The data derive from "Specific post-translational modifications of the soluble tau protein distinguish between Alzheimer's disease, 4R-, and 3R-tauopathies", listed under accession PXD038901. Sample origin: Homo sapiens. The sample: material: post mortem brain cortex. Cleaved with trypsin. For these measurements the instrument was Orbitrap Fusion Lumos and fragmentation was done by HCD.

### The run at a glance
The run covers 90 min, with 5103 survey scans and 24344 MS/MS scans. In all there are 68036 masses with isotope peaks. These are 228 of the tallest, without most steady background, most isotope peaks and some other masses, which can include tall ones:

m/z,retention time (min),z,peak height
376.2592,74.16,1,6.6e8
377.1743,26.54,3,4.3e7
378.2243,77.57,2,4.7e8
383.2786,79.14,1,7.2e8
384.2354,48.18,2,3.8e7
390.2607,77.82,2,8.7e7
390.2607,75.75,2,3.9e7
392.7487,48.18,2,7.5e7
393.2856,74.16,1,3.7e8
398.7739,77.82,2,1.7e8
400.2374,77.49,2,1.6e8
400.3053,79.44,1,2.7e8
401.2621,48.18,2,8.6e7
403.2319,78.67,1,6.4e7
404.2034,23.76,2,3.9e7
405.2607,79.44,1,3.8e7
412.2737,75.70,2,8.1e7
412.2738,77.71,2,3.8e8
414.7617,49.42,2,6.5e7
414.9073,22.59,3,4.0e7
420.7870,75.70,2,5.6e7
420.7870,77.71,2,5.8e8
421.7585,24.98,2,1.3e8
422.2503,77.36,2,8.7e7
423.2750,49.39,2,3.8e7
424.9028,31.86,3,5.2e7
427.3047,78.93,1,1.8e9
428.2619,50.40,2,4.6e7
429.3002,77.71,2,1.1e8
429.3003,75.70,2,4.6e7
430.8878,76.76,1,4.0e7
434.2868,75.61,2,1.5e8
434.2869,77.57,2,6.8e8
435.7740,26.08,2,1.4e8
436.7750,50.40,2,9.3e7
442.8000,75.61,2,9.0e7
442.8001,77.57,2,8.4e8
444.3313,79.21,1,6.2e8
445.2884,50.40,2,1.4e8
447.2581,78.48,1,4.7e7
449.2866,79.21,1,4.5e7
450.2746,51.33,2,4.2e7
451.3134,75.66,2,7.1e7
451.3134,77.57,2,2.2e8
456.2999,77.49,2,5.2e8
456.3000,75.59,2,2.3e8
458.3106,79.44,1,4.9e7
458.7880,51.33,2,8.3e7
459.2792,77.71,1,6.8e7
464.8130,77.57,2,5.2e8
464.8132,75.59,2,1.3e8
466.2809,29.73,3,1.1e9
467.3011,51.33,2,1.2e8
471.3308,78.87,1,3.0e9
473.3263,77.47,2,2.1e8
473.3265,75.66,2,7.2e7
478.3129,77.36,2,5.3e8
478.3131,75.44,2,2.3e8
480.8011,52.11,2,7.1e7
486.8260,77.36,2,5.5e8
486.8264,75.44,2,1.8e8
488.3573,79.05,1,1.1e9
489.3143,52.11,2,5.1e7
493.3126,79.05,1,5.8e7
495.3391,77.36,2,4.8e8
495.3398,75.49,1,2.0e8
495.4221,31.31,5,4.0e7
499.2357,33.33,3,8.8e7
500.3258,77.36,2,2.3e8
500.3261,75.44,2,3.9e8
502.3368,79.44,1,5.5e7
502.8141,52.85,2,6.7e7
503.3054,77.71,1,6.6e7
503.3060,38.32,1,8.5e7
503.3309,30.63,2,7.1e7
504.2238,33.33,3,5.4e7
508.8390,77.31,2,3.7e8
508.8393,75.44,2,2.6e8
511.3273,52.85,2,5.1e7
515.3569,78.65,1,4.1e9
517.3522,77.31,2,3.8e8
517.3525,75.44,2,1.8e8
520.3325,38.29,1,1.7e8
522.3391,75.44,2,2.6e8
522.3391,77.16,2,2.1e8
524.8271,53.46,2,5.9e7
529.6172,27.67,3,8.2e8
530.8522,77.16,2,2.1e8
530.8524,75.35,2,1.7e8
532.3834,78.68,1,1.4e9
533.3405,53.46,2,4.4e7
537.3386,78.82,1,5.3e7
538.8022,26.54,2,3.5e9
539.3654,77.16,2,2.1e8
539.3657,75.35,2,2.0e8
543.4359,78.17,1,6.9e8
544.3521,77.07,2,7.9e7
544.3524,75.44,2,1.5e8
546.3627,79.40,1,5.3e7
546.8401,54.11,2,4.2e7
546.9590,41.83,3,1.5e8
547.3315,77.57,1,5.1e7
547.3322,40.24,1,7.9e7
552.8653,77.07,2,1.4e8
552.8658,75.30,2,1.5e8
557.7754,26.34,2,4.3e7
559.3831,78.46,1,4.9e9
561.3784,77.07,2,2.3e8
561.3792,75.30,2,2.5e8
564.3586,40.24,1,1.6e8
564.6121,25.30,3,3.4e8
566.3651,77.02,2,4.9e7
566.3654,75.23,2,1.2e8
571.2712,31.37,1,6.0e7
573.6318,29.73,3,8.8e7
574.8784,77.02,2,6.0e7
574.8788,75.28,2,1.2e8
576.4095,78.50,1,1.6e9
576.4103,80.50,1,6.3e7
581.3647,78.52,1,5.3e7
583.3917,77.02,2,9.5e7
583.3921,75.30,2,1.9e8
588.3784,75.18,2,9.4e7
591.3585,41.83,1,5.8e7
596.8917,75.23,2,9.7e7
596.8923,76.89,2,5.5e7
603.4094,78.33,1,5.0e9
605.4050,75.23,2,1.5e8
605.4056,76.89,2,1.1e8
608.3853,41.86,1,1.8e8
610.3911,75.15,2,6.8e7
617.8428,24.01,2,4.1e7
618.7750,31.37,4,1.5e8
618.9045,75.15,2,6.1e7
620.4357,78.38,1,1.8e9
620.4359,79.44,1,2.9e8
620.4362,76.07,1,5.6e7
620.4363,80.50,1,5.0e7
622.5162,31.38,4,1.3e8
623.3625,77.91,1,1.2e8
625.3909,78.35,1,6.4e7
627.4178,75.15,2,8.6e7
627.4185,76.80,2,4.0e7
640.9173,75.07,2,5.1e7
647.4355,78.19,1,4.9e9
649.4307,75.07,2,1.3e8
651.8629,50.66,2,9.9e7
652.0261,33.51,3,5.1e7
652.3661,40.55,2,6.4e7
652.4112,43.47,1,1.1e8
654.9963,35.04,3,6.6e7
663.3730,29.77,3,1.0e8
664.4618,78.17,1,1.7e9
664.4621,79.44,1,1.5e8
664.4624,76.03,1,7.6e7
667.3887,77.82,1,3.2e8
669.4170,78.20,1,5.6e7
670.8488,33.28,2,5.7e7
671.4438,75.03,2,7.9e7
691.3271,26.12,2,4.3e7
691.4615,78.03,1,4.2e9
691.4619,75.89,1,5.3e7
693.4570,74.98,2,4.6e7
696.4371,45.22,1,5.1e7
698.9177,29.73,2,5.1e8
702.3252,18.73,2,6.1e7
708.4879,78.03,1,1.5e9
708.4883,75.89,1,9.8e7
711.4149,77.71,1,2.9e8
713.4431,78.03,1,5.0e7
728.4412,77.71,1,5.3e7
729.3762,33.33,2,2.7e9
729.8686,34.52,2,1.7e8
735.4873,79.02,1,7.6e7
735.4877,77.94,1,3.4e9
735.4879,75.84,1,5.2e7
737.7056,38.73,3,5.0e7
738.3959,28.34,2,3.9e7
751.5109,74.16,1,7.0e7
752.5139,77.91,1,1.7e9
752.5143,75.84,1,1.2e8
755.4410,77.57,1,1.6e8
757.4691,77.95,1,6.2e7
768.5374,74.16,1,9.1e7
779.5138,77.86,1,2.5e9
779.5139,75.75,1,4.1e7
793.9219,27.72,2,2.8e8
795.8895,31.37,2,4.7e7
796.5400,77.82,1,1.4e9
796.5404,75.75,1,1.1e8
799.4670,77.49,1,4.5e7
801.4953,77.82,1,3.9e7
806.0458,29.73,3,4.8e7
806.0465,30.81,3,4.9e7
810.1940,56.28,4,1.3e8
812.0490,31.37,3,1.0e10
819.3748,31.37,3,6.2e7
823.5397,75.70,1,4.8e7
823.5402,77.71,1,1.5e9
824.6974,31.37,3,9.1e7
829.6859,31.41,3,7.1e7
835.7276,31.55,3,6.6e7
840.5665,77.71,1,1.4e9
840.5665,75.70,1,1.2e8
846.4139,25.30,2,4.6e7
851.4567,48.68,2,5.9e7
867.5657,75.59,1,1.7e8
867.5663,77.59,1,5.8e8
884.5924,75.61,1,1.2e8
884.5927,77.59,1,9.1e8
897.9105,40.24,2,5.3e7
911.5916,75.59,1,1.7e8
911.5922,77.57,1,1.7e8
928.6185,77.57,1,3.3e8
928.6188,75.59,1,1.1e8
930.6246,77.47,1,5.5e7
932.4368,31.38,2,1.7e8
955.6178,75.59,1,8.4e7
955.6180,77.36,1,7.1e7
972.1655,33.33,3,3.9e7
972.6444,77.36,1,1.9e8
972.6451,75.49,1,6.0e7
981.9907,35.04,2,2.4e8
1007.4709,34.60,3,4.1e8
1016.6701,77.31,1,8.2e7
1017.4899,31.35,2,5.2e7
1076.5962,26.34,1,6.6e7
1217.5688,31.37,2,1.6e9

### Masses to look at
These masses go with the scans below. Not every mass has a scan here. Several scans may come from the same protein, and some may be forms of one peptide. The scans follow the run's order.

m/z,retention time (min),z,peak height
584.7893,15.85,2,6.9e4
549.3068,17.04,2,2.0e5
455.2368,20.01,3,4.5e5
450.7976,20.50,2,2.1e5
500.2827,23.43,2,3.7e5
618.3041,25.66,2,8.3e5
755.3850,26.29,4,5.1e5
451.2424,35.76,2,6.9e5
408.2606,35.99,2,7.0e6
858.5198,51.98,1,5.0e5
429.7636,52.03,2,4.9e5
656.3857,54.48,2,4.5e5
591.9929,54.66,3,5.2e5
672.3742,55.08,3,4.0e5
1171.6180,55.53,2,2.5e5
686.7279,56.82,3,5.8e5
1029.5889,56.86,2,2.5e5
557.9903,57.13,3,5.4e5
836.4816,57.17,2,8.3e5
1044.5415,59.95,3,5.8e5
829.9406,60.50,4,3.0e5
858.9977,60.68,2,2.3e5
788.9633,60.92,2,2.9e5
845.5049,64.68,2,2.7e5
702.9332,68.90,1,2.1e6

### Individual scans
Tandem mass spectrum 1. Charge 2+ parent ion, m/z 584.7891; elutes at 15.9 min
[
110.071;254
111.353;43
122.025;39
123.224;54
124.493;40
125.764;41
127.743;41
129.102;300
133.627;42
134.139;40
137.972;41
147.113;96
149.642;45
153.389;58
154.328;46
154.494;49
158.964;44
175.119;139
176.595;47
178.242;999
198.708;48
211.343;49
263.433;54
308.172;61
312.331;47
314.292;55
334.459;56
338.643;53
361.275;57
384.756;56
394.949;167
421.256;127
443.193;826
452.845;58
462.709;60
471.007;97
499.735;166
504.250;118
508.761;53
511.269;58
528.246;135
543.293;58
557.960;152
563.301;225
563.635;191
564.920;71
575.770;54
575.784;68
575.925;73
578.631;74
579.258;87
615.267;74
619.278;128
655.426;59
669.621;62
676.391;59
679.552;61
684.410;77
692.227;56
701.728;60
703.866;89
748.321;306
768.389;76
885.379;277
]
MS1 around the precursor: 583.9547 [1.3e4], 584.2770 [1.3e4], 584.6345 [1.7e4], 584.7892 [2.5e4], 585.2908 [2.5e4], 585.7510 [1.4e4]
Candidate: LGIHEDSQNR
ID confidence: 0.98
From: Heat shock protein HSP 90-alpha (HSP90AA1, P07900)
Fragment assignments:
[
110.071;254 immonium H
111.353;43 ?
122.025;39 ?
123.224;54 ?
124.493;40 ?
125.764;41 ?
127.743;41 ?
129.102;300 ?
133.627;42 ?
134.139;40 ?
137.972;41 ?
147.113;96 ?
149.642;45 ?
153.389;58 ?
154.328;46 ?
154.494;49 ?
158.964;44 ?
175.119;139 y1
176.595;47 ?
178.242;999 ?
198.708;48 ?
211.343;49 ?
263.433;54 ?
308.172;61 internal-GIH
312.331;47 ?
314.292;55 ?
334.459;56 ?
338.643;53 ?
361.275;57 ?
384.756;56 ?
394.949;167 ?
421.256;127 b4
443.193;826 y7^2
452.845;58 ?
462.709;60 ?
471.007;97 ?
499.735;166 y8^2
504.250;118 y4
508.761;53 ?
511.269;58 ?
528.246;135 y9^2
543.293;58 ?
557.960;152 ?
563.301;225 ?
563.635;191 ?
564.920;71 ?
575.770;54 ?
575.784;68 prec-H2O^2
575.925;73 ?
578.631;74 ?
579.258;87 ?
615.267;74 ?
619.278;128 y5
655.426;59 ?
669.621;62 ?
676.391;59 ?
679.552;61 ?
684.410;77 ?
692.227;56 ?
701.728;60 ?
703.866;89 ?
748.321;306 y6
768.389;76 ?
885.379;277 y7
]

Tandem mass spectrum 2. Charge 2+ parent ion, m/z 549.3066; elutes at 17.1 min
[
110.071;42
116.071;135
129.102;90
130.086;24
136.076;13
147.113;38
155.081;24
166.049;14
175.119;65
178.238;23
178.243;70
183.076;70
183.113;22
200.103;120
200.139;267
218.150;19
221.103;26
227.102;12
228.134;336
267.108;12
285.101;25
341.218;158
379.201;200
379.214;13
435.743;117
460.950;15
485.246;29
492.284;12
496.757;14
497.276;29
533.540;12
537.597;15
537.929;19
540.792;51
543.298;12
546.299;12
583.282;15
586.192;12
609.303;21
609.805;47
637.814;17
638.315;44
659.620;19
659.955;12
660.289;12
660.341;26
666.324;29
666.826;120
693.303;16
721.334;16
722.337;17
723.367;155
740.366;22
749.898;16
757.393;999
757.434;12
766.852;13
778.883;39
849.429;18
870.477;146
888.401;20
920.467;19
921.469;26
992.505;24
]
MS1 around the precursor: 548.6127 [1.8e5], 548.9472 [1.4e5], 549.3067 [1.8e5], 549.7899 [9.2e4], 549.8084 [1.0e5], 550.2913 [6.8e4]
Candidate: NLIPNKQDR
ID confidence: 0.99
From: Heat shock protein HSP 90-alpha (HSP90AA1, P07900)
Fragment assignments:
[
110.071;42 ?
116.071;135 ?
129.102;90 ?
130.086;24 ?
136.076;13 ?
147.113;38 ?
155.081;24 ?
166.049;14 ?
175.119;65 y1
178.238;23 ?
178.243;70 ?
183.076;70 ?
183.113;22 ?
200.103;120 ?
200.139;267 a2
218.150;19 ?
221.103;26 ?
227.102;12 ?
228.134;336 b2
267.108;12 ?
285.101;25 ?
341.218;158 b3
379.201;200 y6^2
379.214;13 ?
435.743;117 y7^2
460.950;15 ?
485.246;29 ?
492.284;12 y8^2
496.757;14 ?
497.276;29 ?
533.540;12 ?
537.597;15 ?
537.929;19 ?
540.792;51 prec-NH3^2
543.298;12 ?
546.299;12 y4
583.282;15 internal-PNKQD
586.192;12 ?
609.303;21 ?
609.805;47 ?
637.814;17 ?
638.315;44 ?
659.620;19 ?
659.955;12 ?
660.289;12 ?
660.341;26 y5
666.324;29 ?
666.826;120 ?
693.303;16 ?
721.334;16 ?
722.337;17 ?
723.367;155 ?
740.366;22 y6-NH3
749.898;16 ?
757.393;999 y6
757.434;12 ?
766.852;13 ?
778.883;39 ?
849.429;18 ?
870.477;146 y7
888.401;20 ?
920.467;19 ?
921.469;26 ?
992.505;24 ?
]

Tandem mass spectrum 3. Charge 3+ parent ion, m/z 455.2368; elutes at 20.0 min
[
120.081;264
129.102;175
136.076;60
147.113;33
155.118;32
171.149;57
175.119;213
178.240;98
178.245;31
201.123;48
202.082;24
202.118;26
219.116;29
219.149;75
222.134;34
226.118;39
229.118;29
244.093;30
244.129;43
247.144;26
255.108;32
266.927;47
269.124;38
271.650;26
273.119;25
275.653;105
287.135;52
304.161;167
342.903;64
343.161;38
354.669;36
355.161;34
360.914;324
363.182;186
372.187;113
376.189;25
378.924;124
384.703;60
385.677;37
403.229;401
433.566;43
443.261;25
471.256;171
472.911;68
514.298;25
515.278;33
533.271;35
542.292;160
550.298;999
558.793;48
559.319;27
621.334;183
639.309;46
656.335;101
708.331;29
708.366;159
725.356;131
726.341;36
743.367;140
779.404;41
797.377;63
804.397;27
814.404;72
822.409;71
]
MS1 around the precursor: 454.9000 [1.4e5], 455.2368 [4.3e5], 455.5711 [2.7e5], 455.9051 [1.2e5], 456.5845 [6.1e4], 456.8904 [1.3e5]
Candidate: KDQVANSAFVER
ID confidence: 0.99
From: Heat shock protein HSP 90-alpha (HSP90AA1, P07900)
Fragment assignments:
[
120.081;264 immonium F
129.102;175 ?
136.076;60 ?
147.113;33 ?
155.118;32 ?
171.149;57 ?
175.119;213 y1
178.240;98 ?
178.245;31 ?
201.123;48 internal-VE-CO
202.082;24 internal-NS
202.118;26 y3^2
219.116;29 ?
219.149;75 internal-FV-CO
222.134;34 ?
226.118;39 b2-H2O
229.118;29 internal-VE
244.093;30 internal-DQ
244.129;43 b2
247.144;26 internal-FV
255.108;32 internal-ANS-H2O
266.927;47 ?
269.124;38 ?
271.650;26 b5^2
273.119;25 internal-ANS
275.653;105 y4^2
287.135;52 y2-NH3
304.161;167 y2
342.903;64 ?
343.161;38 internal-DQV
354.669;36 ?
355.161;34 b3-NH3
360.914;324 ?
363.182;186 b7-H2O^2
372.187;113 b3
376.189;25 internal-FVE
378.924;124 ?
384.703;60 ?
385.677;37 ?
403.229;401 y3
433.566;43 ?
443.261;25 a4
471.256;171 b4
472.911;68 ?
514.298;25 a5
515.278;33 ?
533.271;35 y4-NH3
542.292;160 b5
550.298;999 y4
558.793;48 ?
559.319;27 ?
621.334;183 y5
639.309;46 b6-NH3
656.335;101 b6
708.331;29 ?
708.366;159 y6
725.356;131 b7-H2O
726.341;36 b7-NH3
743.367;140 b7
779.404;41 ?
797.377;63 b8-NH3
804.397;27 y7-H2O
814.404;72 b8
822.409;71 y7
]

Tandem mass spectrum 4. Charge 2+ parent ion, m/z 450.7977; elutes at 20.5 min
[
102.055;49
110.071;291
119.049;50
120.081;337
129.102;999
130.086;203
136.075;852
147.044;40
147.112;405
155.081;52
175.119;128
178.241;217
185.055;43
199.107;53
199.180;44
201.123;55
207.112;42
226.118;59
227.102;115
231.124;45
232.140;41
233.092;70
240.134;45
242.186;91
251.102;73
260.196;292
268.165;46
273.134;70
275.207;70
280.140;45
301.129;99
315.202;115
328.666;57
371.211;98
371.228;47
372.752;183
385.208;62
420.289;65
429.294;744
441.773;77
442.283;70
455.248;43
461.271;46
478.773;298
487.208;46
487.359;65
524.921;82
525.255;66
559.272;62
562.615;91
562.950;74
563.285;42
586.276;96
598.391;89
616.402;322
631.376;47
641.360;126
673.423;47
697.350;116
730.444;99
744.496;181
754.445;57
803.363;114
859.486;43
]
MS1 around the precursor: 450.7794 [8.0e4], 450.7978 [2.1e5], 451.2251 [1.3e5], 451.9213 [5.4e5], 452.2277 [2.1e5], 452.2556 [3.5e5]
Candidate: [Carbamyl]-IKEIVKK
ID confidence: 0.90
From: Heat shock protein HSP 90-alpha (HSP90AA1, P07900) (or a close relative)
Fragment assignments:
[
102.055;49 immonium E
110.071;291 ?
119.049;50 ?
120.081;337 ?
129.102;999 a1
130.086;203 y1-NH3
136.075;852 ?
147.044;40 ?
147.112;405 y1
155.081;52 ?
175.119;128 ?
178.241;217 ?
185.055;43 ?
199.107;53 ?
199.180;44 ?
201.123;55 ?
207.112;42 ?
226.118;59 ?
227.102;115 ?
231.124;45 ?
232.140;41 ?
233.092;70 ?
240.134;45 ?
242.186;91 ?
251.102;73 ?
260.196;292 ?
268.165;46 b2-NH3
273.134;70 ?
275.207;70 y2
280.140;45 ?
301.129;99 ?
315.202;115 ?
328.666;57 ?
371.211;98 ?
371.228;47 internal-KEI
372.752;183 y6^2
385.208;62 ?
420.289;65 ?
429.294;744 ?
441.773;77 ?
442.283;70 prec-NH3^2
455.248;43 ?
461.271;46 ?
478.773;298 ?
487.208;46 ?
487.359;65 y4
524.921;82 ?
525.255;66 ?
559.272;62 ?
562.615;91 ?
562.950;74 ?
563.285;42 ?
586.276;96 ?
598.391;89 y5-H2O
616.402;322 y5
631.376;47 ?
641.360;126 ?
673.423;47 ?
697.350;116 ?
730.444;99 ?
744.496;181 y6
754.445;57 ?
803.363;114 ?
859.486;43 ?
]

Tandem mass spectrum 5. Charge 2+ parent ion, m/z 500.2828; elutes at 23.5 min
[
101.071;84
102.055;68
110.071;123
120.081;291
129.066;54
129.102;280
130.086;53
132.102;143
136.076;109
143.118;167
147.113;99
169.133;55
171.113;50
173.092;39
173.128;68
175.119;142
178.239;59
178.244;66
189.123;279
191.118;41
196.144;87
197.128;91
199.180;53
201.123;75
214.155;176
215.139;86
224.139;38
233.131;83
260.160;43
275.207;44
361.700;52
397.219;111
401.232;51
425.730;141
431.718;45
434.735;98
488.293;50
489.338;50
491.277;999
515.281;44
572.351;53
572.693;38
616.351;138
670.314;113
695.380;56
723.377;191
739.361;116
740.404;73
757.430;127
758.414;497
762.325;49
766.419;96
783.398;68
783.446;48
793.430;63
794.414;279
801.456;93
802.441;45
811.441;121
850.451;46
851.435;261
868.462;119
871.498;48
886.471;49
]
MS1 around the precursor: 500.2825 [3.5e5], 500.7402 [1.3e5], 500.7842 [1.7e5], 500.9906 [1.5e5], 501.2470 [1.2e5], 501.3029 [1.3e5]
Candidate: QISRPSAAGI
ID confidence: 0.99
From: ATP-dependent RNA helicase A (DHX9, Q08211)
Fragment assignments:
[
101.071;84 a1
102.055;68 ?
110.071;123 ?
120.081;291 ?
129.066;54 internal-AG
129.102;280 ?
130.086;53 ?
132.102;143 y1
136.076;109 ?
143.118;167 ?
147.113;99 ?
169.133;55 ?
171.113;50 y2-H2O
173.092;39 ?
173.128;68 internal-IS-CO
175.119;142 ?
178.239;59 ?
178.244;66 ?
189.123;279 y2
191.118;41 ?
196.144;87 ?
197.128;91 ?
199.180;53 ?
201.123;75 internal-IS
214.155;176 a2
215.139;86 ?
224.139;38 b2-H2O
233.131;83 ?
260.160;43 y3
275.207;44 ?
361.700;52 b7-H2O^2
397.219;111 b8-H2O^2
401.232;51 ?
425.730;141 b9-H2O^2
431.718;45 ?
434.735;98 b9^2
488.293;50 ?
489.338;50 ?
491.277;999 prec-H2O^2
515.281;44 y6
572.351;53 ?
572.693;38 ?
616.351;138 ?
670.314;113 ?
695.380;56 ?
723.377;191 b7-NH3
739.361;116 ?
740.404;73 b7
757.430;127 ?
758.414;497 y8
762.325;49 ?
766.419;96 ?
783.398;68 ?
783.446;48 a8
793.430;63 b8-H2O
794.414;279 b8-NH3
801.456;93 ?
802.441;45 ?
811.441;121 b8
850.451;46 b9-H2O
851.435;261 b9-NH3
868.462;119 b9
871.498;48 y9
886.471;49 ?
]

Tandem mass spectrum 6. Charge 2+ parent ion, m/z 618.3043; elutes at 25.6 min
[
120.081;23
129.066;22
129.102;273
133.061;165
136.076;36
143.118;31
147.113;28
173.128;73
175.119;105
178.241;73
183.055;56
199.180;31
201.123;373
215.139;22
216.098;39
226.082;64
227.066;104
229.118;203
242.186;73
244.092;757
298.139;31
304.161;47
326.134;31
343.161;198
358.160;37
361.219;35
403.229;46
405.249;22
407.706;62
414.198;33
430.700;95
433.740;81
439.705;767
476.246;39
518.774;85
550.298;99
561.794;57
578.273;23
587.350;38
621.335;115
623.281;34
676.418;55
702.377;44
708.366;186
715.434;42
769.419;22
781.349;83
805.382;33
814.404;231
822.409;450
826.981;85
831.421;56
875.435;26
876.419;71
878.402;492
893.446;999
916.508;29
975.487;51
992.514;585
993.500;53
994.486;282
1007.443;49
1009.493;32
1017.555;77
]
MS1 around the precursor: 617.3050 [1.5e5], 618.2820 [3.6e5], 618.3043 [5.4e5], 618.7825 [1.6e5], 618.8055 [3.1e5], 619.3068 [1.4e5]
Relative to scan 3, the neutral mass is about 128.09 Da lighter. The peaks in common include that scan's y1, y2, y3, y4, y5, y6 and y7. Shifted by that mass: that scan's b3 to 244.09 (b2 here), b4 to 343.16 (b3 here), b5 to 414.20 (b4 here).
Candidate: DQVANSAFVER
ID confidence: 0.99
From: Heat shock protein HSP 90-alpha (HSP90AA1, P07900)
Fragment assignments:
[
120.081;23 immonium F
129.066;22 ?
129.102;273 ?
133.061;165 ?
136.076;36 ?
143.118;31 ?
147.113;28 ?
173.128;73 ?
175.119;105 y1
178.241;73 ?
183.055;56 ?
199.180;31 ?
201.123;373 internal-VE-CO
215.139;22 ?
216.098;39 a2
226.082;64 b2-H2O
227.066;104 b2-NH3
229.118;203 internal-VE
242.186;73 ?
244.092;757 b2
298.139;31 ?
304.161;47 y2
326.134;31 b3-NH3
343.161;198 b3
358.160;37 ?
361.219;35 ?
403.229;46 y3
405.249;22 ?
407.706;62 ?
414.198;33 b4
430.700;95 ?
433.740;81 ?
439.705;767 ?
476.246;39 ?
518.774;85 ?
550.298;99 y4
561.794;57 ?
578.273;23 ?
587.350;38 ?
621.335;115 y5
623.281;34 ?
676.418;55 ?
702.377;44 ?
708.366;186 y6
715.434;42 ?
769.419;22 ?
781.349;83 ?
805.382;33 y7-NH3
814.404;231 ?
822.409;450 y7
826.981;85 ?
831.421;56 ?
875.435;26 y8-H2O
876.419;71 y8-NH3
878.402;492 ?
893.446;999 y8
916.508;29 ?
975.487;51 y9-NH3
992.514;585 y9
993.500;53 ?
994.486;282 ?
1007.443;49 ?
1009.493;32 ?
1017.555;77 ?
]

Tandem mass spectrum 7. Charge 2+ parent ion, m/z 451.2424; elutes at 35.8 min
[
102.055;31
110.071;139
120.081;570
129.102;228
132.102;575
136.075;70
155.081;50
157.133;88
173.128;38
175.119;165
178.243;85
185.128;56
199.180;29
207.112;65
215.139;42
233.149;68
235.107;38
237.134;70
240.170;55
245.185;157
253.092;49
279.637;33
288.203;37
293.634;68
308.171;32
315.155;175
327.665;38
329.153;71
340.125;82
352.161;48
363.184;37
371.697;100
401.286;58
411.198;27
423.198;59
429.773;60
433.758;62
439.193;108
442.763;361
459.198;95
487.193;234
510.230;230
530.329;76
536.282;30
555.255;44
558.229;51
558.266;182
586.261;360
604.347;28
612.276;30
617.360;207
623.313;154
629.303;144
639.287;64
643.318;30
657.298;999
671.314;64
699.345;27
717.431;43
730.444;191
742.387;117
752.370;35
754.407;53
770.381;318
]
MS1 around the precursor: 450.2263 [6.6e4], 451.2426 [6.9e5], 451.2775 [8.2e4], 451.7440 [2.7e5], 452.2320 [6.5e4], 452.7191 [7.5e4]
Candidate: FSDHVALL
ID confidence: 0.98
From: ATP-dependent RNA helicase A (DHX9, Q08211)
Fragment assignments:
[
102.055;31 ?
110.071;139 immonium H
120.081;570 immonium F
129.102;228 ?
132.102;575 y1
136.075;70 ?
155.081;50 ?
157.133;88 internal-AL-CO
173.128;38 ?
175.119;165 ?
178.243;85 ?
185.128;56 internal-AL
199.180;29 ?
207.112;65 a2
215.139;42 ?
233.149;68 ?
235.107;38 b2
237.134;70 internal-HV
240.170;55 ?
245.185;157 y2
253.092;49 internal-DH
279.637;33 ?
288.203;37 ?
293.634;68 b5^2
308.171;32 internal-HVA
315.155;175 ?
327.665;38 ?
329.153;71 b6^2
340.125;82 internal-SDH
352.161;48 internal-DHV
363.184;37 ?
371.697;100 ?
401.286;58 ?
411.198;27 ?
423.198;59 internal-DHVA
429.773;60 ?
433.758;62 ?
439.193;108 internal-SDHV
442.763;361 ?
459.198;95 a4
487.193;234 b4
510.230;230 ?
530.329;76 ?
536.282;30 ?
555.255;44 ?
558.229;51 ?
558.266;182 a5
586.261;360 b5
604.347;28 ?
612.276;30 ?
617.360;207 ?
623.313;154 ?
629.303;144 a6
639.287;64 b6-H2O
643.318;30 ?
657.298;999 b6
671.314;64 ?
699.345;27 ?
717.431;43 ?
730.444;191 ?
742.387;117 a7
752.370;35 b7-H2O
754.407;53 y7
770.381;318 b7
]

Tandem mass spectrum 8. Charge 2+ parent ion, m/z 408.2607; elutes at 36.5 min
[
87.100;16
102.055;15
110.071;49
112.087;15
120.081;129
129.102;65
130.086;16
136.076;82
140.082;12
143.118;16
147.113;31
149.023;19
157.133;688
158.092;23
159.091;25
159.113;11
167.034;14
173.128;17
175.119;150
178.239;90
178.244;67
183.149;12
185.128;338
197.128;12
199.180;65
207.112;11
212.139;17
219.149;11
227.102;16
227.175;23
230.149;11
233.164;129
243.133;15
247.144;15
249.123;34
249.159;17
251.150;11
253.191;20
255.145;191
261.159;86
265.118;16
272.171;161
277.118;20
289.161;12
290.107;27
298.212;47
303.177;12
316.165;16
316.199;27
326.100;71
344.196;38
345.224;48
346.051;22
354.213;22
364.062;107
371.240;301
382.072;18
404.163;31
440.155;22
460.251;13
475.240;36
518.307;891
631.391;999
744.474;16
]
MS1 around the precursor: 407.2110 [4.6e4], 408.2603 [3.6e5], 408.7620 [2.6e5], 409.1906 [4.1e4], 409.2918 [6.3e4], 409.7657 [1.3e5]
Candidate: ALLFVPR
ID confidence: 0.99
From: Heat shock protein HSP 90-alpha (HSP90AA1, P07900) (or a close relative)
Fragment assignments:
[
87.100;16 ?
102.055;15 ?
110.071;49 ?
112.087;15 immonium R-NH3
120.081;129 immonium F
129.102;65 ?
130.086;16 ?
136.076;82 ?
140.082;12 ?
143.118;16 ?
147.113;31 ?
149.023;19 ?
157.133;688 a2
158.092;23 y1-NH3
159.091;25 ?
159.113;11 ?
167.034;14 ?
173.128;17 ?
175.119;150 y1
178.239;90 ?
178.244;67 ?
183.149;12 ?
185.128;338 b2
197.128;12 internal-VP
199.180;65 internal-LL-CO
207.112;11 ?
212.139;17 ?
219.149;11 internal-FV-CO
227.102;16 ?
227.175;23 internal-LL
230.149;11 ?
233.164;129 internal-LF-CO
243.133;15 ?
247.144;15 internal-FV
249.123;34 ?
249.159;17 ?
251.150;11 ?
253.191;20 ?
255.145;191 y2-NH3
261.159;86 internal-LF
265.118;16 ?
272.171;161 y2
277.118;20 ?
289.161;12 ?
290.107;27 ?
298.212;47 b3
303.177;12 ?
316.165;16 ?
316.199;27 y5^2
326.100;71 ?
344.196;38 internal-FVP
345.224;48 ?
346.051;22 ?
354.213;22 y3-NH3
364.062;107 ?
371.240;301 y3
382.072;18 ?
404.163;31 ?
440.155;22 ?
460.251;13 ?
475.240;36 ?
518.307;891 y4
631.391;999 y5
744.474;16 y6
]

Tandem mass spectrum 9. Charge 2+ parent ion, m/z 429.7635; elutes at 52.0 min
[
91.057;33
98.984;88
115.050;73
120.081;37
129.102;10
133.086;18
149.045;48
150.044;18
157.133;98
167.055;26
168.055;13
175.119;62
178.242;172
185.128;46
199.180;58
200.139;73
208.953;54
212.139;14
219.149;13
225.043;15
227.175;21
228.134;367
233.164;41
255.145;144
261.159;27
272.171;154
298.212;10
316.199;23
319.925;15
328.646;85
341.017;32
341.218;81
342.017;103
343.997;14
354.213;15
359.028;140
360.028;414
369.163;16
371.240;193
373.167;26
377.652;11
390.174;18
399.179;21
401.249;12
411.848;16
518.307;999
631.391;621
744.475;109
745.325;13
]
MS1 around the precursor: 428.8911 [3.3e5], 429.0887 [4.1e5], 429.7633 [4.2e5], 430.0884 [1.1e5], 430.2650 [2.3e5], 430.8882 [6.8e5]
Compared with scan 8, the neutral mass is about 43.01 Da heavier. The peaks in common include that scan's y1, y2, y3, y4, y5, y5^2 and y6. Moved by the same mass: scan 8's b2 to 228.13, b3 to 341.22.
Candidate: [Carbamyl]-ALLFVPR
ID confidence: 0.85
From: Heat shock protein HSP 90-alpha (HSP90AA1, P07900) (or a close relative)
Fragment assignments:
[
91.057;33 ?
98.984;88 ?
115.050;73 b1
120.081;37 immonium F
129.102;10 ?
133.086;18 ?
149.045;48 ?
150.044;18 ?
157.133;98 ?
167.055;26 ?
168.055;13 ?
175.119;62 y1
178.242;172 ?
185.128;46 ?
199.180;58 internal-LL-CO
200.139;73 a2
208.953;54 ?
212.139;14 ?
219.149;13 ?
225.043;15 ?
227.175;21 internal-LL
228.134;367 b2
233.164;41 internal-LF-CO
255.145;144 y2-NH3
261.159;27 internal-LF
272.171;154 y2
298.212;10 ?
316.199;23 y5^2
319.925;15 ?
328.646;85 ?
341.017;32 ?
341.218;81 b3
342.017;103 ?
343.997;14 ?
354.213;15 y3-NH3
359.028;140 ?
360.028;414 ?
369.163;16 ?
371.240;193 y3
373.167;26 ?
377.652;11 ?
390.174;18 ?
399.179;21 ?
401.249;12 ?
411.848;16 ?
518.307;999 y4
631.391;621 y5
744.475;109 y6
745.325;13 ?
]

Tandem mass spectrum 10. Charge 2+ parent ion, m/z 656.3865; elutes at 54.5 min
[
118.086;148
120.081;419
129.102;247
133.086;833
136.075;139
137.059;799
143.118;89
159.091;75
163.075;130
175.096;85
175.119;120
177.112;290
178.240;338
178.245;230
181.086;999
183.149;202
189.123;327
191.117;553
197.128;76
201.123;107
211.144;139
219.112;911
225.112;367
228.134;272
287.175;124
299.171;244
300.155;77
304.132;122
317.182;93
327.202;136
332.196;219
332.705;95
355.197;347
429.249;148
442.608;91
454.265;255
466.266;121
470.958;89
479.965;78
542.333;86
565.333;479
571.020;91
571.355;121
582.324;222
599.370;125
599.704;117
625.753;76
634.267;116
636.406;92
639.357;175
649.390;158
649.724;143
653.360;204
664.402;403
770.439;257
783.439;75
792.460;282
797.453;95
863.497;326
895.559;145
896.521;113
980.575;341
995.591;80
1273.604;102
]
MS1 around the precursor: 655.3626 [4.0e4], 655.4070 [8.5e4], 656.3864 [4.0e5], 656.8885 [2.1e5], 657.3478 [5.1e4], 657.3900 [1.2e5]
Candidate: AFIPLPSAVVQAV
ID confidence: 0.99
From: Epimerase family protein SDR39U1 (SDR39U1, Q9NRG7)
Fragment assignments:
[
118.086;148 y1
120.081;419 immonium F
129.102;247 ?
133.086;833 ?
136.075;139 ?
137.059;799 ?
143.118;89 ?
159.091;75 ?
163.075;130 ?
175.096;85 ?
175.119;120 ?
177.112;290 ?
178.240;338 ?
178.245;230 ?
181.086;999 ?
183.149;202 ?
189.123;327 y2
191.117;553 a2
197.128;76 ?
201.123;107 ?
211.144;139 ?
219.112;911 b2
225.112;367 ?
228.134;272 ?
287.175;124 ?
299.171;244 y3-H2O
300.155;77 y3-NH3
304.132;122 ?
317.182;93 y3
327.202;136 internal-VVQ
332.196;219 b3
332.705;95 ?
355.197;347 internal-PSAV
429.249;148 b4
442.608;91 ?
454.265;255 internal-PSAVV
466.266;121 internal-PLPSA
470.958;89 ?
479.965;78 ?
542.333;86 b5
565.333;479 internal-PLPSAV
571.020;91 ?
571.355;121 ?
582.324;222 internal-PSAVVQ
599.370;125 ?
599.704;117 ?
625.753;76 ?
634.267;116 ?
636.406;92 ?
639.357;175 ?
649.390;158 ?
649.724;143 ?
653.360;204 ?
664.402;403 ?
770.439;257 y8
783.439;75 ?
792.460;282 ?
797.453;95 b8
863.497;326 ?
895.559;145 ?
896.521;113 b9
980.575;341 y10
995.591;80 b10
1273.604;102 ?
]

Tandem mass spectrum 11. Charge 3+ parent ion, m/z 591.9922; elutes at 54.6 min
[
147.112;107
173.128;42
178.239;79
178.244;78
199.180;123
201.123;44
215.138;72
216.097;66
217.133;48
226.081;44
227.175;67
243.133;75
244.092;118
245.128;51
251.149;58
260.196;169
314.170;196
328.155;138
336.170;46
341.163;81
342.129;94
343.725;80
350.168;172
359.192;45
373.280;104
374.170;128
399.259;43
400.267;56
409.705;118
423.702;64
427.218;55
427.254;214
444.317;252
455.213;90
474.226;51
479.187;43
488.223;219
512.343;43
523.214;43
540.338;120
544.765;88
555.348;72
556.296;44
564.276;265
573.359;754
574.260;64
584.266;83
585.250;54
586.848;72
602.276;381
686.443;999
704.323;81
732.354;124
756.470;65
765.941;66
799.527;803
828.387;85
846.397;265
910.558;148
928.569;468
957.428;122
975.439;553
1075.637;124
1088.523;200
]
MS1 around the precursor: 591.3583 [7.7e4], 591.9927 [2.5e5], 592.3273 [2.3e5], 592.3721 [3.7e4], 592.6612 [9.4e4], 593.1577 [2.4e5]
Candidate: NEKETPFELIEALLK
ID confidence: 0.99
From: ATP-dependent RNA helicase A (DHX9, Q08211)
Fragment assignments:
[
147.112;107 y1
173.128;42 ?
178.239;79 ?
178.244;78 ?
199.180;123 internal-LI-CO
201.123;44 ?
215.138;72 internal-EL-CO
216.097;66 a2
217.133;48 internal-PF-CO
226.081;44 b2-H2O
227.175;67 internal-LI
243.133;75 internal-EL
244.092;118 b2
245.128;51 internal-PF
251.149;58 ?
260.196;169 y2
314.170;196 internal-IEA
328.155;138 ?
336.170;46 ?
341.163;81 b6-H2O^2
342.129;94 ?
343.725;80 y6^2
350.168;172 b6^2
359.192;45 internal-KET
373.280;104 y3
374.170;128 internal-PFE
399.259;43 ?
400.267;56 y7^2
409.705;118 ?
423.702;64 b7^2
427.218;55 ?
427.254;214 internal-LIEA
444.317;252 y4
455.213;90 ?
474.226;51 ?
479.187;43 ?
488.223;219 b8^2
512.343;43 ?
523.214;43 ?
540.338;120 ?
544.765;88 b9^2
555.348;72 y5-H2O
556.296;44 ?
564.276;265 ?
573.359;754 y5
574.260;64 ?
584.266;83 b5-H2O
585.250;54 b5-NH3
586.848;72 y10^2
602.276;381 b5
686.443;999 y6
704.323;81 ?
732.354;124 ?
756.470;65 ?
765.941;66 y13^2
799.527;803 y7
828.387;85 b7-H2O
846.397;265 b7
910.558;148 y8-H2O
928.569;468 y8
957.428;122 b8-H2O
975.439;553 b8
1075.637;124 y9
1088.523;200 b9
]

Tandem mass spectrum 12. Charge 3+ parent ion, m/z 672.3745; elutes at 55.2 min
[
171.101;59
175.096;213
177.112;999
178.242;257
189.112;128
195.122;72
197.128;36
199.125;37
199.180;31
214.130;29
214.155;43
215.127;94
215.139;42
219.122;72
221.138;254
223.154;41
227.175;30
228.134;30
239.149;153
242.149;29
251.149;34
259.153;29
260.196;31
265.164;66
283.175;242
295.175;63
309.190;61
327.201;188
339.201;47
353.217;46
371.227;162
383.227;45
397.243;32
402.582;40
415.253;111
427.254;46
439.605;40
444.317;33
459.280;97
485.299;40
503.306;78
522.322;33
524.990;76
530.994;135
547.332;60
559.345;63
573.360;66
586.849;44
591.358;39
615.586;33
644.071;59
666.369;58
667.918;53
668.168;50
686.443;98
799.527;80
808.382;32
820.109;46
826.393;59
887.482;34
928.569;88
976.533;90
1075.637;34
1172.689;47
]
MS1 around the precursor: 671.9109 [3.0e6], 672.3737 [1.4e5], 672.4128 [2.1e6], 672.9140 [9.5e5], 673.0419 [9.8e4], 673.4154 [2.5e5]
Compared with scan 11, this peptide measures about 241.15 Da heavier. Shared peaks include that scan's y2, y4, y5, y6, y7, y8, y9 and y10^2.
Candidate: QLNEKETPFELIEALLK
ID confidence: 0.90
From: ATP-dependent RNA helicase A (DHX9, Q08211)
Fragment assignments:
[
171.101;59 ?
175.096;213 ?
177.112;999 ?
178.242;257 ?
189.112;128 ?
195.122;72 ?
197.128;36 ?
199.125;37 ?
199.180;31 ?
214.130;29 ?
214.155;43 a2
215.127;94 ?
215.139;42 ?
219.122;72 ?
221.138;254 ?
223.154;41 ?
227.175;30 ?
228.134;30 ?
239.149;153 ?
242.149;29 b2
251.149;34 ?
259.153;29 ?
260.196;31 y2
265.164;66 ?
283.175;242 ?
295.175;63 ?
309.190;61 ?
327.201;188 ?
339.201;47 ?
353.217;46 ?
371.227;162 ?
383.227;45 ?
397.243;32 ?
402.582;40 ?
415.253;111 ?
427.254;46 ?
439.605;40 ?
444.317;33 y4
459.280;97 ?
485.299;40 ?
503.306;78 ?
522.322;33 ?
524.990;76 ?
530.994;135 ?
547.332;60 ?
559.345;63 ?
573.360;66 y5
586.849;44 y10^2
591.358;39 ?
615.586;33 ?
644.071;59 ?
666.369;58 prec-H2O^3
667.918;53 ?
668.168;50 ?
686.443;98 y6
799.527;80 y7
808.382;32 ?
820.109;46 ?
826.393;59 b7-NH3
887.482;34 y15^2
928.569;88 y8
976.533;90 ?
1075.637;34 y9
1172.689;47 y10
]

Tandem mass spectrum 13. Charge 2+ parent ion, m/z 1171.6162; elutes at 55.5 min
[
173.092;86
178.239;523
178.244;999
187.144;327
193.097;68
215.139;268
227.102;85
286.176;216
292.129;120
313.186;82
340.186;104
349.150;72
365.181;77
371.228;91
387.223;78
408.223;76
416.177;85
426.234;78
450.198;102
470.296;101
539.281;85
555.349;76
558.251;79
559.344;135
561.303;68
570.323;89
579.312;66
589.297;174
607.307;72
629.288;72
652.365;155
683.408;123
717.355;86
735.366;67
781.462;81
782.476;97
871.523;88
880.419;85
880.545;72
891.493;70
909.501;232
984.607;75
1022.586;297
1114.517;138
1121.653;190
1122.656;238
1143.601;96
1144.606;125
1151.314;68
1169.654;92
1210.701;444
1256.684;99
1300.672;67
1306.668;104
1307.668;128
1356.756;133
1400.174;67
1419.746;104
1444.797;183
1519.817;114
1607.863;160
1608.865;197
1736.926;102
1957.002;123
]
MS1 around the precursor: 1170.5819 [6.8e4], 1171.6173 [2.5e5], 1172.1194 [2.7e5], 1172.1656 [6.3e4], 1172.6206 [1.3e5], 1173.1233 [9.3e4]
Candidate: TLATGYQYSFPELGAALKEIVA
ID confidence: 0.90
From: Epimerase family protein SDR39U1 (SDR39U1, Q9NRG7)
Fragment assignments:
[
173.092;86 ?
178.239;523 ?
178.244;999 ?
187.144;327 a2
193.097;68 ?
215.139;268 b2
227.102;85 ?
286.176;216 b3
292.129;120 ?
313.186;82 internal-LGAA
340.186;104 internal-PEL
349.150;72 internal-GYQ
365.181;77 ?
371.228;91 internal-LKE
387.223;78 b4
408.223;76 ?
416.177;85 ?
426.234;78 b5-H2O
450.198;102 internal-TGYQ
470.296;101 internal-KEIV
539.281;85 internal-PELGAA
555.349;76 ?
558.251;79 ?
559.344;135 y5
561.303;68 ?
570.323;89 ?
579.312;66 a6
589.297;174 b6-H2O
607.307;72 b6
629.288;72 ?
652.365;155 ?
683.408;123 ?
717.355;86 b7-H2O
735.366;67 b7
781.462;81 ?
782.476;97 ?
871.523;88 y9
880.419;85 b8-H2O
880.545;72 ?
891.493;70 ?
909.501;232 ?
984.607;75 y10
1022.586;297 ?
1114.517;138 b10-H2O
1121.653;190 ?
1122.656;238 ?
1143.601;96 ?
1144.606;125 ?
1151.314;68 ?
1169.654;92 ?
1210.701;444 y12
1256.684;99 ?
1300.672;67 ?
1306.668;104 ?
1307.668;128 ?
1356.756;133 ?
1400.174;67 ?
1419.746;104 ?
1444.797;183 y14
1519.817;114 ?
1607.863;160 y15
1608.865;197 y15 isotope
1736.926;102 ?
1957.002;123 ?
]

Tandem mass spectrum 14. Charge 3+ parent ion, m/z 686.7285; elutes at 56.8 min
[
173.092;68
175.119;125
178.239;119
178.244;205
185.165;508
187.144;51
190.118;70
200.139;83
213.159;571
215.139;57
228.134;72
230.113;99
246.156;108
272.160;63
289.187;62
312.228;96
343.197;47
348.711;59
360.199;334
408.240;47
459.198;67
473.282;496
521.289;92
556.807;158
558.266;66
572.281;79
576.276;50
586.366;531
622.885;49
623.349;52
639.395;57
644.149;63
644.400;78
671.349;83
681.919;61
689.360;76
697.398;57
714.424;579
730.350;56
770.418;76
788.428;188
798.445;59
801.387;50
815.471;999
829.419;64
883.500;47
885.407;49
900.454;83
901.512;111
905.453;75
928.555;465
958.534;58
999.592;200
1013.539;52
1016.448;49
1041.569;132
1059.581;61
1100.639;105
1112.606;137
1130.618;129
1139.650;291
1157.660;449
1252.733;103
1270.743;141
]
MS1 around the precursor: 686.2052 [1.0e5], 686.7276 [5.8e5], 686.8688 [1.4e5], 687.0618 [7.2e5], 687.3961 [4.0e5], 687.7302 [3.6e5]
Candidate: VLVGGGTGFIGTALTQLLNAR
ID confidence: 0.99
From: Epimerase family protein SDR39U1 (SDR39U1, Q9NRG7)
Fragment assignments:
[
173.092;68 internal-TA
175.119;125 y1
178.239;119 ?
178.244;205 ?
185.165;508 a2
187.144;51 internal-LT-CO
190.118;70 ?
200.139;83 internal-LN-CO
213.159;571 b2
215.139;57 internal-LT
228.134;72 internal-LN
230.113;99 internal-TQ
246.156;108 y2
272.160;63 internal-IGT
289.187;62 ?
312.228;96 b3
343.197;47 internal-LTQ
348.711;59 ?
360.199;334 y3
408.240;47 y7^2
459.198;67 ?
473.282;496 y4
521.289;92 ?
556.807;158 ?
558.266;66 ?
572.281;79 ?
576.276;50 ?
586.366;531 y5
622.885;49 ?
623.349;52 b8-H2O
639.395;57 ?
644.149;63 ?
644.400;78 ?
671.349;83 ?
681.919;61 ?
689.360;76 ?
697.398;57 y6-NH3
714.424;579 y6
730.350;56 ?
770.418;76 b9-H2O
788.428;188 b9
798.445;59 y7-NH3
801.387;50 ?
815.471;999 y7
829.419;64 ?
883.500;47 b10-H2O
885.407;49 ?
900.454;83 ?
901.512;111 b10
905.453;75 ?
928.555;465 y8
958.534;58 b11
999.592;200 y9
1013.539;52 ?
1016.448;49 ?
1041.569;132 b12-H2O
1059.581;61 b12
1100.639;105 y10
1112.606;137 b13-H2O
1130.618;129 b13
1139.650;291 y11-H2O
1157.660;449 y11
1252.733;103 y12-H2O
1270.743;141 y12
]

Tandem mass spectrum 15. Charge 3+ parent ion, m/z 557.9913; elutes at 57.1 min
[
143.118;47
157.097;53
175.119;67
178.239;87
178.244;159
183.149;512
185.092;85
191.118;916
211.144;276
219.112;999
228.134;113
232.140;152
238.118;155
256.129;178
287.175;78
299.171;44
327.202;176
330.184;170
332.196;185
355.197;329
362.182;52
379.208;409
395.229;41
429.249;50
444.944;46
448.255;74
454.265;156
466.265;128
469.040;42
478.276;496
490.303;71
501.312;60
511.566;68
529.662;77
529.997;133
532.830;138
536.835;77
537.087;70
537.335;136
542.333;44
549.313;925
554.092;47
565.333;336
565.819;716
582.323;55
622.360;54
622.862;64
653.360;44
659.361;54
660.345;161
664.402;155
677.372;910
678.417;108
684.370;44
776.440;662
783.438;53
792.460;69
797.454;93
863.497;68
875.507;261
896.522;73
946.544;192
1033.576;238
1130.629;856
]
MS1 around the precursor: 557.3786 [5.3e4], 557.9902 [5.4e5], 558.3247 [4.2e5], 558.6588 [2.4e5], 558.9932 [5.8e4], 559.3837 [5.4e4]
Compared with scan 10, this peptide measures about 360.19 Da heavier. The peaks in common include that scan's b2, b3, b4, b5, b8 and b9. Moved by the same mass: scan 10's y1 to 478.28 (y4 here), y2 to 549.31 (y5 here), y3 to 677.37 (y6 here), y8 to 1130.63 (y11 here).
Candidate: AFIPLPSAVVQAVFGR
ID confidence: 0.99
From: Epimerase family protein SDR39U1 (SDR39U1, Q9NRG7)
Fragment assignments:
[
143.118;47 ?
157.097;53 internal-PS-CO
175.119;67 y1
178.239;87 ?
178.244;159 ?
183.149;512 internal-IP-CO
185.092;85 internal-PS
191.118;916 a2
211.144;276 internal-IP
219.112;999 b2
228.134;113 internal-VQ
232.140;152 y2
238.118;155 internal-PSA-H2O
256.129;178 internal-PSA
287.175;78 ?
299.171;44 internal-VQA
327.202;176 internal-VVQ
330.184;170 ?
332.196;185 b3
355.197;329 internal-PSAV
362.182;52 y3-NH3
379.208;409 y3
395.229;41 internal-PLPS
429.249;50 b4
444.944;46 ?
448.255;74 ?
454.265;156 internal-PSAVV
466.265;128 internal-PLPSA
469.040;42 ?
478.276;496 y4
490.303;71 ?
501.312;60 ?
511.566;68 ?
529.662;77 ?
529.997;133 ?
532.830;138 ?
536.835;77 ?
537.087;70 ?
537.335;136 ?
542.333;44 b5
549.313;925 y5
554.092;47 ?
565.333;336 internal-PLPSAV
565.819;716 y11^2
582.323;55 internal-PSAVVQ
622.360;54 y12^2
622.862;64 y12^2 isotope
653.360;44 ?
659.361;54 ?
660.345;161 y6-NH3
664.402;155 ?
677.372;910 y6
678.417;108 ?
684.370;44 ?
776.440;662 y7
783.438;53 ?
792.460;69 ?
797.454;93 b8
863.497;68 ?
875.507;261 y8
896.522;73 b9
946.544;192 y9
1033.576;238 y10
1130.629;856 y11
]

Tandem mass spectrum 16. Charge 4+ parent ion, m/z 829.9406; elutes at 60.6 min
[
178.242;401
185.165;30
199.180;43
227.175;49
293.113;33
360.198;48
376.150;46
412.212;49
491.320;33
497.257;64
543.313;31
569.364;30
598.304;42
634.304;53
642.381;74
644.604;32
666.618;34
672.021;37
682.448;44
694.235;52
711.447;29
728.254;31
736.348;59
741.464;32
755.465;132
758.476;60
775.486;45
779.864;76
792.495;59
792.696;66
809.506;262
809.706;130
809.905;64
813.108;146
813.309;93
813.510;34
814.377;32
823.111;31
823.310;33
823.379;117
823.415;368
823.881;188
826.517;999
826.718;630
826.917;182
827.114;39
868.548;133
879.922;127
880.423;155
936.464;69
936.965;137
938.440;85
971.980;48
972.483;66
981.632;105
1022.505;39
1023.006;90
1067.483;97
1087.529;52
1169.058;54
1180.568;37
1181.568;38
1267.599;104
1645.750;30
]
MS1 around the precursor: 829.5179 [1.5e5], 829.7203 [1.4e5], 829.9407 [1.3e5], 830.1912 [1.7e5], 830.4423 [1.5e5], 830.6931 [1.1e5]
Candidate: SVKDLVILLYETALLSSGFSLEDPQTHANR
ID confidence: 0.99
From: Heat shock protein HSP 90-alpha (HSP90AA1, P07900)
Fragment assignments:
[
178.242;401 ?
185.165;30 ?
199.180;43 ?
227.175;49 ?
293.113;33 ?
360.198;48 y3
376.150;46 ?
412.212;49 y7^2
491.320;33 b9^2
497.257;64 y4
543.313;31 b5
569.364;30 ?
598.304;42 y5
634.304;53 y11^2
642.381;74 b6
644.604;32 ?
666.618;34 ?
672.021;37 ?
682.448;44 ?
694.235;52 ?
711.447;29 ?
728.254;31 ?
736.348;59 y13^2
741.464;32 ?
755.465;132 b7
758.476;60 ?
775.486;45 ?
779.864;76 y14^2
792.495;59 ?
792.696;66 ?
809.506;262 ?
809.706;130 ?
809.905;64 ?
813.108;146 ?
813.309;93 ?
813.510;34 ?
814.377;32 y15-H2O^2
823.111;31 ?
823.310;33 ?
823.379;117 y15^2
823.415;368 y7
823.881;188 y15^2 isotope
826.517;999 ?
826.718;630 ?
826.917;182 ?
827.114;39 ?
868.548;133 b8
879.922;127 y16^2
880.423;155 y16^2 isotope
936.464;69 y17^2
936.965;137 y17^2 isotope
938.440;85 y8
971.980;48 y18^2
972.483;66 y18^2 isotope
981.632;105 b9
1022.505;39 y19^2
1023.006;90 y19^2 isotope
1067.483;97 y9
1087.529;52 ?
1169.058;54 ?
1180.568;37 y10
1181.568;38 y10 isotope
1267.599;104 y11
1645.750;30 y15
]

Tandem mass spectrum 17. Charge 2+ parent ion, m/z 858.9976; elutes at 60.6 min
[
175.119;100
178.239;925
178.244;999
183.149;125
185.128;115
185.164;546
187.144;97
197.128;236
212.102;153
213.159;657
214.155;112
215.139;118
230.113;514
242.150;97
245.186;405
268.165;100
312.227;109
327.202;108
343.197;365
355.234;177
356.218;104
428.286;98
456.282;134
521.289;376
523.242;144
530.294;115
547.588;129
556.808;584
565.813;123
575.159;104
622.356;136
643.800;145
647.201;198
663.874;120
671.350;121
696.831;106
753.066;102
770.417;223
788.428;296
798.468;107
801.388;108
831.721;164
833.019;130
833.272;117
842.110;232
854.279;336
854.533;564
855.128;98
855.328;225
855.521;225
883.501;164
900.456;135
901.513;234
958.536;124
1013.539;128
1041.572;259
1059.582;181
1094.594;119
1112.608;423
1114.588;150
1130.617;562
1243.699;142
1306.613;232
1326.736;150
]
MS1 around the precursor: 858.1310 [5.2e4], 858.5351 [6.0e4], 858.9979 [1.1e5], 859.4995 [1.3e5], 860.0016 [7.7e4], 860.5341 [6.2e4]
Relative to scan 14, this peptide measures about 341.18 Da lighter. Shared peaks include scan 14's b2, b3, b9, b10, b11, b12 and b13. Shifted by that mass: that scan's y5 to 245.19 (y2 here).
Candidate: VLVGGGTGFIGTALTQLL
ID confidence: 0.99
From: Epimerase family protein SDR39U1 (SDR39U1, Q9NRG7)
Fragment assignments:
[
175.119;100 ?
178.239;925 ?
178.244;999 ?
183.149;125 ?
185.128;115 ?
185.164;546 a2
187.144;97 ?
197.128;236 ?
212.102;153 internal-GTA-H2O
213.159;657 b2
214.155;112 ?
215.139;118 ?
230.113;514 internal-GTA
242.150;97 ?
245.186;405 y2
268.165;100 ?
312.227;109 b3
327.202;108 internal-LVGG
343.197;365 internal-LTQ
355.234;177 y3-H2O
356.218;104 y3-NH3
428.286;98 ?
456.282;134 y4-H2O
521.289;376 ?
523.242;144 ?
530.294;115 ?
547.588;129 ?
556.808;584 ?
565.813;123 ?
575.159;104 ?
622.356;136 ?
643.800;145 ?
647.201;198 ?
663.874;120 ?
671.350;121 ?
696.831;106 ?
753.066;102 ?
770.417;223 b9-H2O
788.428;296 b9
798.468;107 y8-H2O
801.388;108 ?
831.721;164 ?
833.019;130 ?
833.272;117 ?
842.110;232 ?
854.279;336 ?
854.533;564 ?
855.128;98 ?
855.328;225 ?
855.521;225 ?
883.501;164 b10-H2O
900.456;135 ?
901.513;234 b10
958.536;124 b11
1013.539;128 ?
1041.572;259 b12-H2O
1059.582;181 b12
1094.594;119 ?
1112.608;423 b13-H2O
1114.588;150 ?
1130.617;562 b13
1243.699;142 b14
1306.613;232 ?
1326.736;150 b15-H2O
]

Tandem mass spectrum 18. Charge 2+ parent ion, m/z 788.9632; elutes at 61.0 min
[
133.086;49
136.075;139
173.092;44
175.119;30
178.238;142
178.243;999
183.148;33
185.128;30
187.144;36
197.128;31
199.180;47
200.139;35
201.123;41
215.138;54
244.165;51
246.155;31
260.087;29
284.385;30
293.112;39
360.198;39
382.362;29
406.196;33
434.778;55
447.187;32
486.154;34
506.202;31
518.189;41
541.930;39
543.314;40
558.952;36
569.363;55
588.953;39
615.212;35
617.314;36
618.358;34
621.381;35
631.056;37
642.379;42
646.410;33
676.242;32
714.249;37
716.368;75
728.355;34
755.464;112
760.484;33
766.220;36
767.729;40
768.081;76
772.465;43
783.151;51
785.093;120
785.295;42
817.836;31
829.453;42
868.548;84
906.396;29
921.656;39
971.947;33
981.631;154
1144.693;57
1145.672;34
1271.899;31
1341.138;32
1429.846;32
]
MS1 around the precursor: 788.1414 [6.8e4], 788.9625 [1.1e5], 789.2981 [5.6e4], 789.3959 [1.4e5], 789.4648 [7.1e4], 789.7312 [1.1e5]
Relative to scan 16, this peptide measures about 1739.82 Da lighter. Shared peaks include scan 16's b5, b6, b7, b8 and b9.
Candidate: SVKDLVILLYETAL
ID confidence: 0.80
From: Heat shock protein HSP 90-alpha (HSP90AA1, P07900) (or a close relative), if the peptide is right
Fragment assignments:
[
133.086;49 ?
136.075;139 immonium Y
173.092;44 ?
175.119;30 ?
178.238;142 ?
178.243;999 ?
183.148;33 ?
185.128;30 y2-H2O
187.144;36 ?
197.128;31 ?
199.180;47 ?
200.139;35 ?
201.123;41 ?
215.138;54 ?
244.165;51 ?
246.155;31 ?
260.087;29 ?
284.385;30 ?
293.112;39 ?
360.198;39 ?
382.362;29 ?
406.196;33 ?
434.778;55 b8^2
447.187;32 ?
486.154;34 ?
506.202;31 ?
518.189;41 ?
541.930;39 ?
543.314;40 b5
558.952;36 ?
569.363;55 ?
588.953;39 ?
615.212;35 ?
617.314;36 ?
618.358;34 ?
621.381;35 ?
631.056;37 ?
642.379;42 b6
646.410;33 ?
676.242;32 ?
714.249;37 ?
716.368;75 ?
728.355;34 ?
755.464;112 b7
760.484;33 ?
766.220;36 ?
767.729;40 ?
768.081;76 ?
772.465;43 ?
783.151;51 ?
785.093;120 ?
785.295;42 ?
817.836;31 ?
829.453;42 ?
868.548;84 b8
906.396;29 ?
921.656;39 ?
971.947;33 ?
981.631;154 b9
1144.693;57 b10
1145.672;34 ?
1271.899;31 ?
1341.138;32 ?
1429.846;32 ?
]

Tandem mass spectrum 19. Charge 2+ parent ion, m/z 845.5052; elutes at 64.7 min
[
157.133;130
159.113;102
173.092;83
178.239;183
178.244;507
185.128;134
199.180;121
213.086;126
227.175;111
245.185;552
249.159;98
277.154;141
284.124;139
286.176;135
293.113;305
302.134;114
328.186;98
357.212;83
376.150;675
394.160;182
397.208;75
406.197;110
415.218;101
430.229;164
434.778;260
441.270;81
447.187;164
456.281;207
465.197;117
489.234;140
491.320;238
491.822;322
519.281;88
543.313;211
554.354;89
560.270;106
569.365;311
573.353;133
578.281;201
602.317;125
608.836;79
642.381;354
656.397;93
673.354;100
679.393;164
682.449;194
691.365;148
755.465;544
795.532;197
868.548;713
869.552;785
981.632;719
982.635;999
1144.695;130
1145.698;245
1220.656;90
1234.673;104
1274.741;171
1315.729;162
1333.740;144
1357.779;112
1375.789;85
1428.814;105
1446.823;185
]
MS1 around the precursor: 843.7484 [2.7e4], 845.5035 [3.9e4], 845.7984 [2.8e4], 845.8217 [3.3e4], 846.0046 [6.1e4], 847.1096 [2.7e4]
Relative to scan 16, this peptide measures about 1626.74 Da lighter. The peaks in common include scan 16's b5, b6, b7, b8, b9 and b9^2.
Candidate: SVKDLVILLYETALL
ID confidence: 0.98
From: Heat shock protein HSP 90-alpha (HSP90AA1, P07900) (or a close relative)
Fragment assignments:
[
157.133;130 ?
159.113;102 a2
173.092;83 ?
178.239;183 ?
178.244;507 ?
185.128;134 ?
199.180;121 ?
213.086;126 ?
227.175;111 y2-H2O
245.185;552 y2
249.159;98 ?
277.154;141 ?
284.124;139 internal-ETA-H2O
286.176;135 internal-TAL
293.113;305 ?
302.134;114 internal-ETA
328.186;98 internal-DLV
357.212;83 internal-KDL
376.150;675 internal-YET-H2O
394.160;182 internal-YET
397.208;75 ?
406.197;110 internal-LYE
415.218;101 internal-ETAL
430.229;164 b4
434.778;260 b8^2
441.270;81 internal-DLVI
447.187;164 ?
456.281;207 internal-VKDL
465.197;117 internal-YETA
489.234;140 ?
491.320;238 b9^2
491.822;322 ?
519.281;88 internal-LLYE
543.313;211 b5
554.354;89 ?
560.270;106 ?
569.365;311 ?
573.353;133 ?
578.281;201 ?
602.317;125 ?
608.836;79 ?
642.381;354 b6
656.397;93 ?
673.354;100 ?
679.393;164 ?
682.449;194 ?
691.365;148 y6-H2O
755.465;544 b7
795.532;197 ?
868.548;713 b8
869.552;785 b8 isotope
981.632;719 b9
982.635;999 ?
1144.695;130 b10
1145.698;245 ?
1220.656;90 ?
1234.673;104 ?
1274.741;171 ?
1315.729;162 ?
1333.740;144 ?
1357.779;112 ?
1375.789;85 ?
1428.814;105 ?
1446.823;185 ?
]

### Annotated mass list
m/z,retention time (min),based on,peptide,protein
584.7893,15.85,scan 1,LGIHEDSQNR,HSP90AA1
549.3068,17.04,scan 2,NLIPNKQDR,HSP90AA1
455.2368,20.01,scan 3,KDQVANSAFVER,HSP90AA1
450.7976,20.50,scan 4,[Carbamyl]-IKEIVKK,HSP90AA1 (or a close relative)
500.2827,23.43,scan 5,QISRPSAAGI,DHX9
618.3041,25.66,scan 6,DQVANSAFVER,HSP90AA1
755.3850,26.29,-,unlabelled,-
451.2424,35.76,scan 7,FSDHVALL,DHX9
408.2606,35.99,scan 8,ALLFVPR,HSP90AA1 (or a close relative)
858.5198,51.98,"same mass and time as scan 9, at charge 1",[Carbamyl]-ALLFVPR,HSP90AA1 (or a close relative)
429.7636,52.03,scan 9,[Carbamyl]-ALLFVPR,HSP90AA1 (or a close relative)
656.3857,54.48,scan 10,AFIPLPSAVVQAV,SDR39U1
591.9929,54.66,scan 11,NEKETPFELIEALLK,DHX9
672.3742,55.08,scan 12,QLNEKETPFELIEALLK,DHX9
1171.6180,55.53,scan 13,TLATGYQYSFPELGAALKEIVA,SDR39U1
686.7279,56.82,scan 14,VLVGGGTGFIGTALTQLLNAR,SDR39U1
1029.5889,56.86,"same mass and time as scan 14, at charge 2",VLVGGGTGFIGTALTQLLNAR,SDR39U1
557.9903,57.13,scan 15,AFIPLPSAVVQAVFGR,SDR39U1
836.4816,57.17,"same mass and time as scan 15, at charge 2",AFIPLPSAVVQAVFGR,SDR39U1
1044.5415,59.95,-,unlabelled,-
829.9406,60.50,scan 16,SVKDLVILLYETALLSSGFSLEDPQTHANR,HSP90AA1
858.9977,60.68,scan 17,VLVGGGTGFIGTALTQLL,SDR39U1
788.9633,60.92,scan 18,SVKDLVILLYETAL (uncertain),"HSP90AA1 (or a close relative), if the peptide is right"
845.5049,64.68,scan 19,SVKDLVILLYETALL,HSP90AA1 (or a close relative)
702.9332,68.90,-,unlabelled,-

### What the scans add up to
- Scans 1, 2, 3, 4, 6, 8, 9, 16 and 19: 8 peptides of Heat shock protein HSP 90-alpha (HSP90AA1, P07900). These scans cover residues 79-87, 203-209, 339-345, 447-456, 499-510 and 658-687 of its 732 residues. 3 of the peptides could also come from a close relative. Scan 18 may belong here too.
- Scans 5, 7, 11 and 12: 4 peptides of ATP-dependent RNA helicase A (DHX9, Q08211). These scans cover residues 626-642, 912-919 and 1137-1146 of its 1270 residues.
- Scans 10, 13, 14, 15 and 17: 5 peptides of Epimerase family protein SDR39U1 (SDR39U1, Q9NRG7). These scans cover residues 3-23, 240-255 and 272-293 of its 293 residues.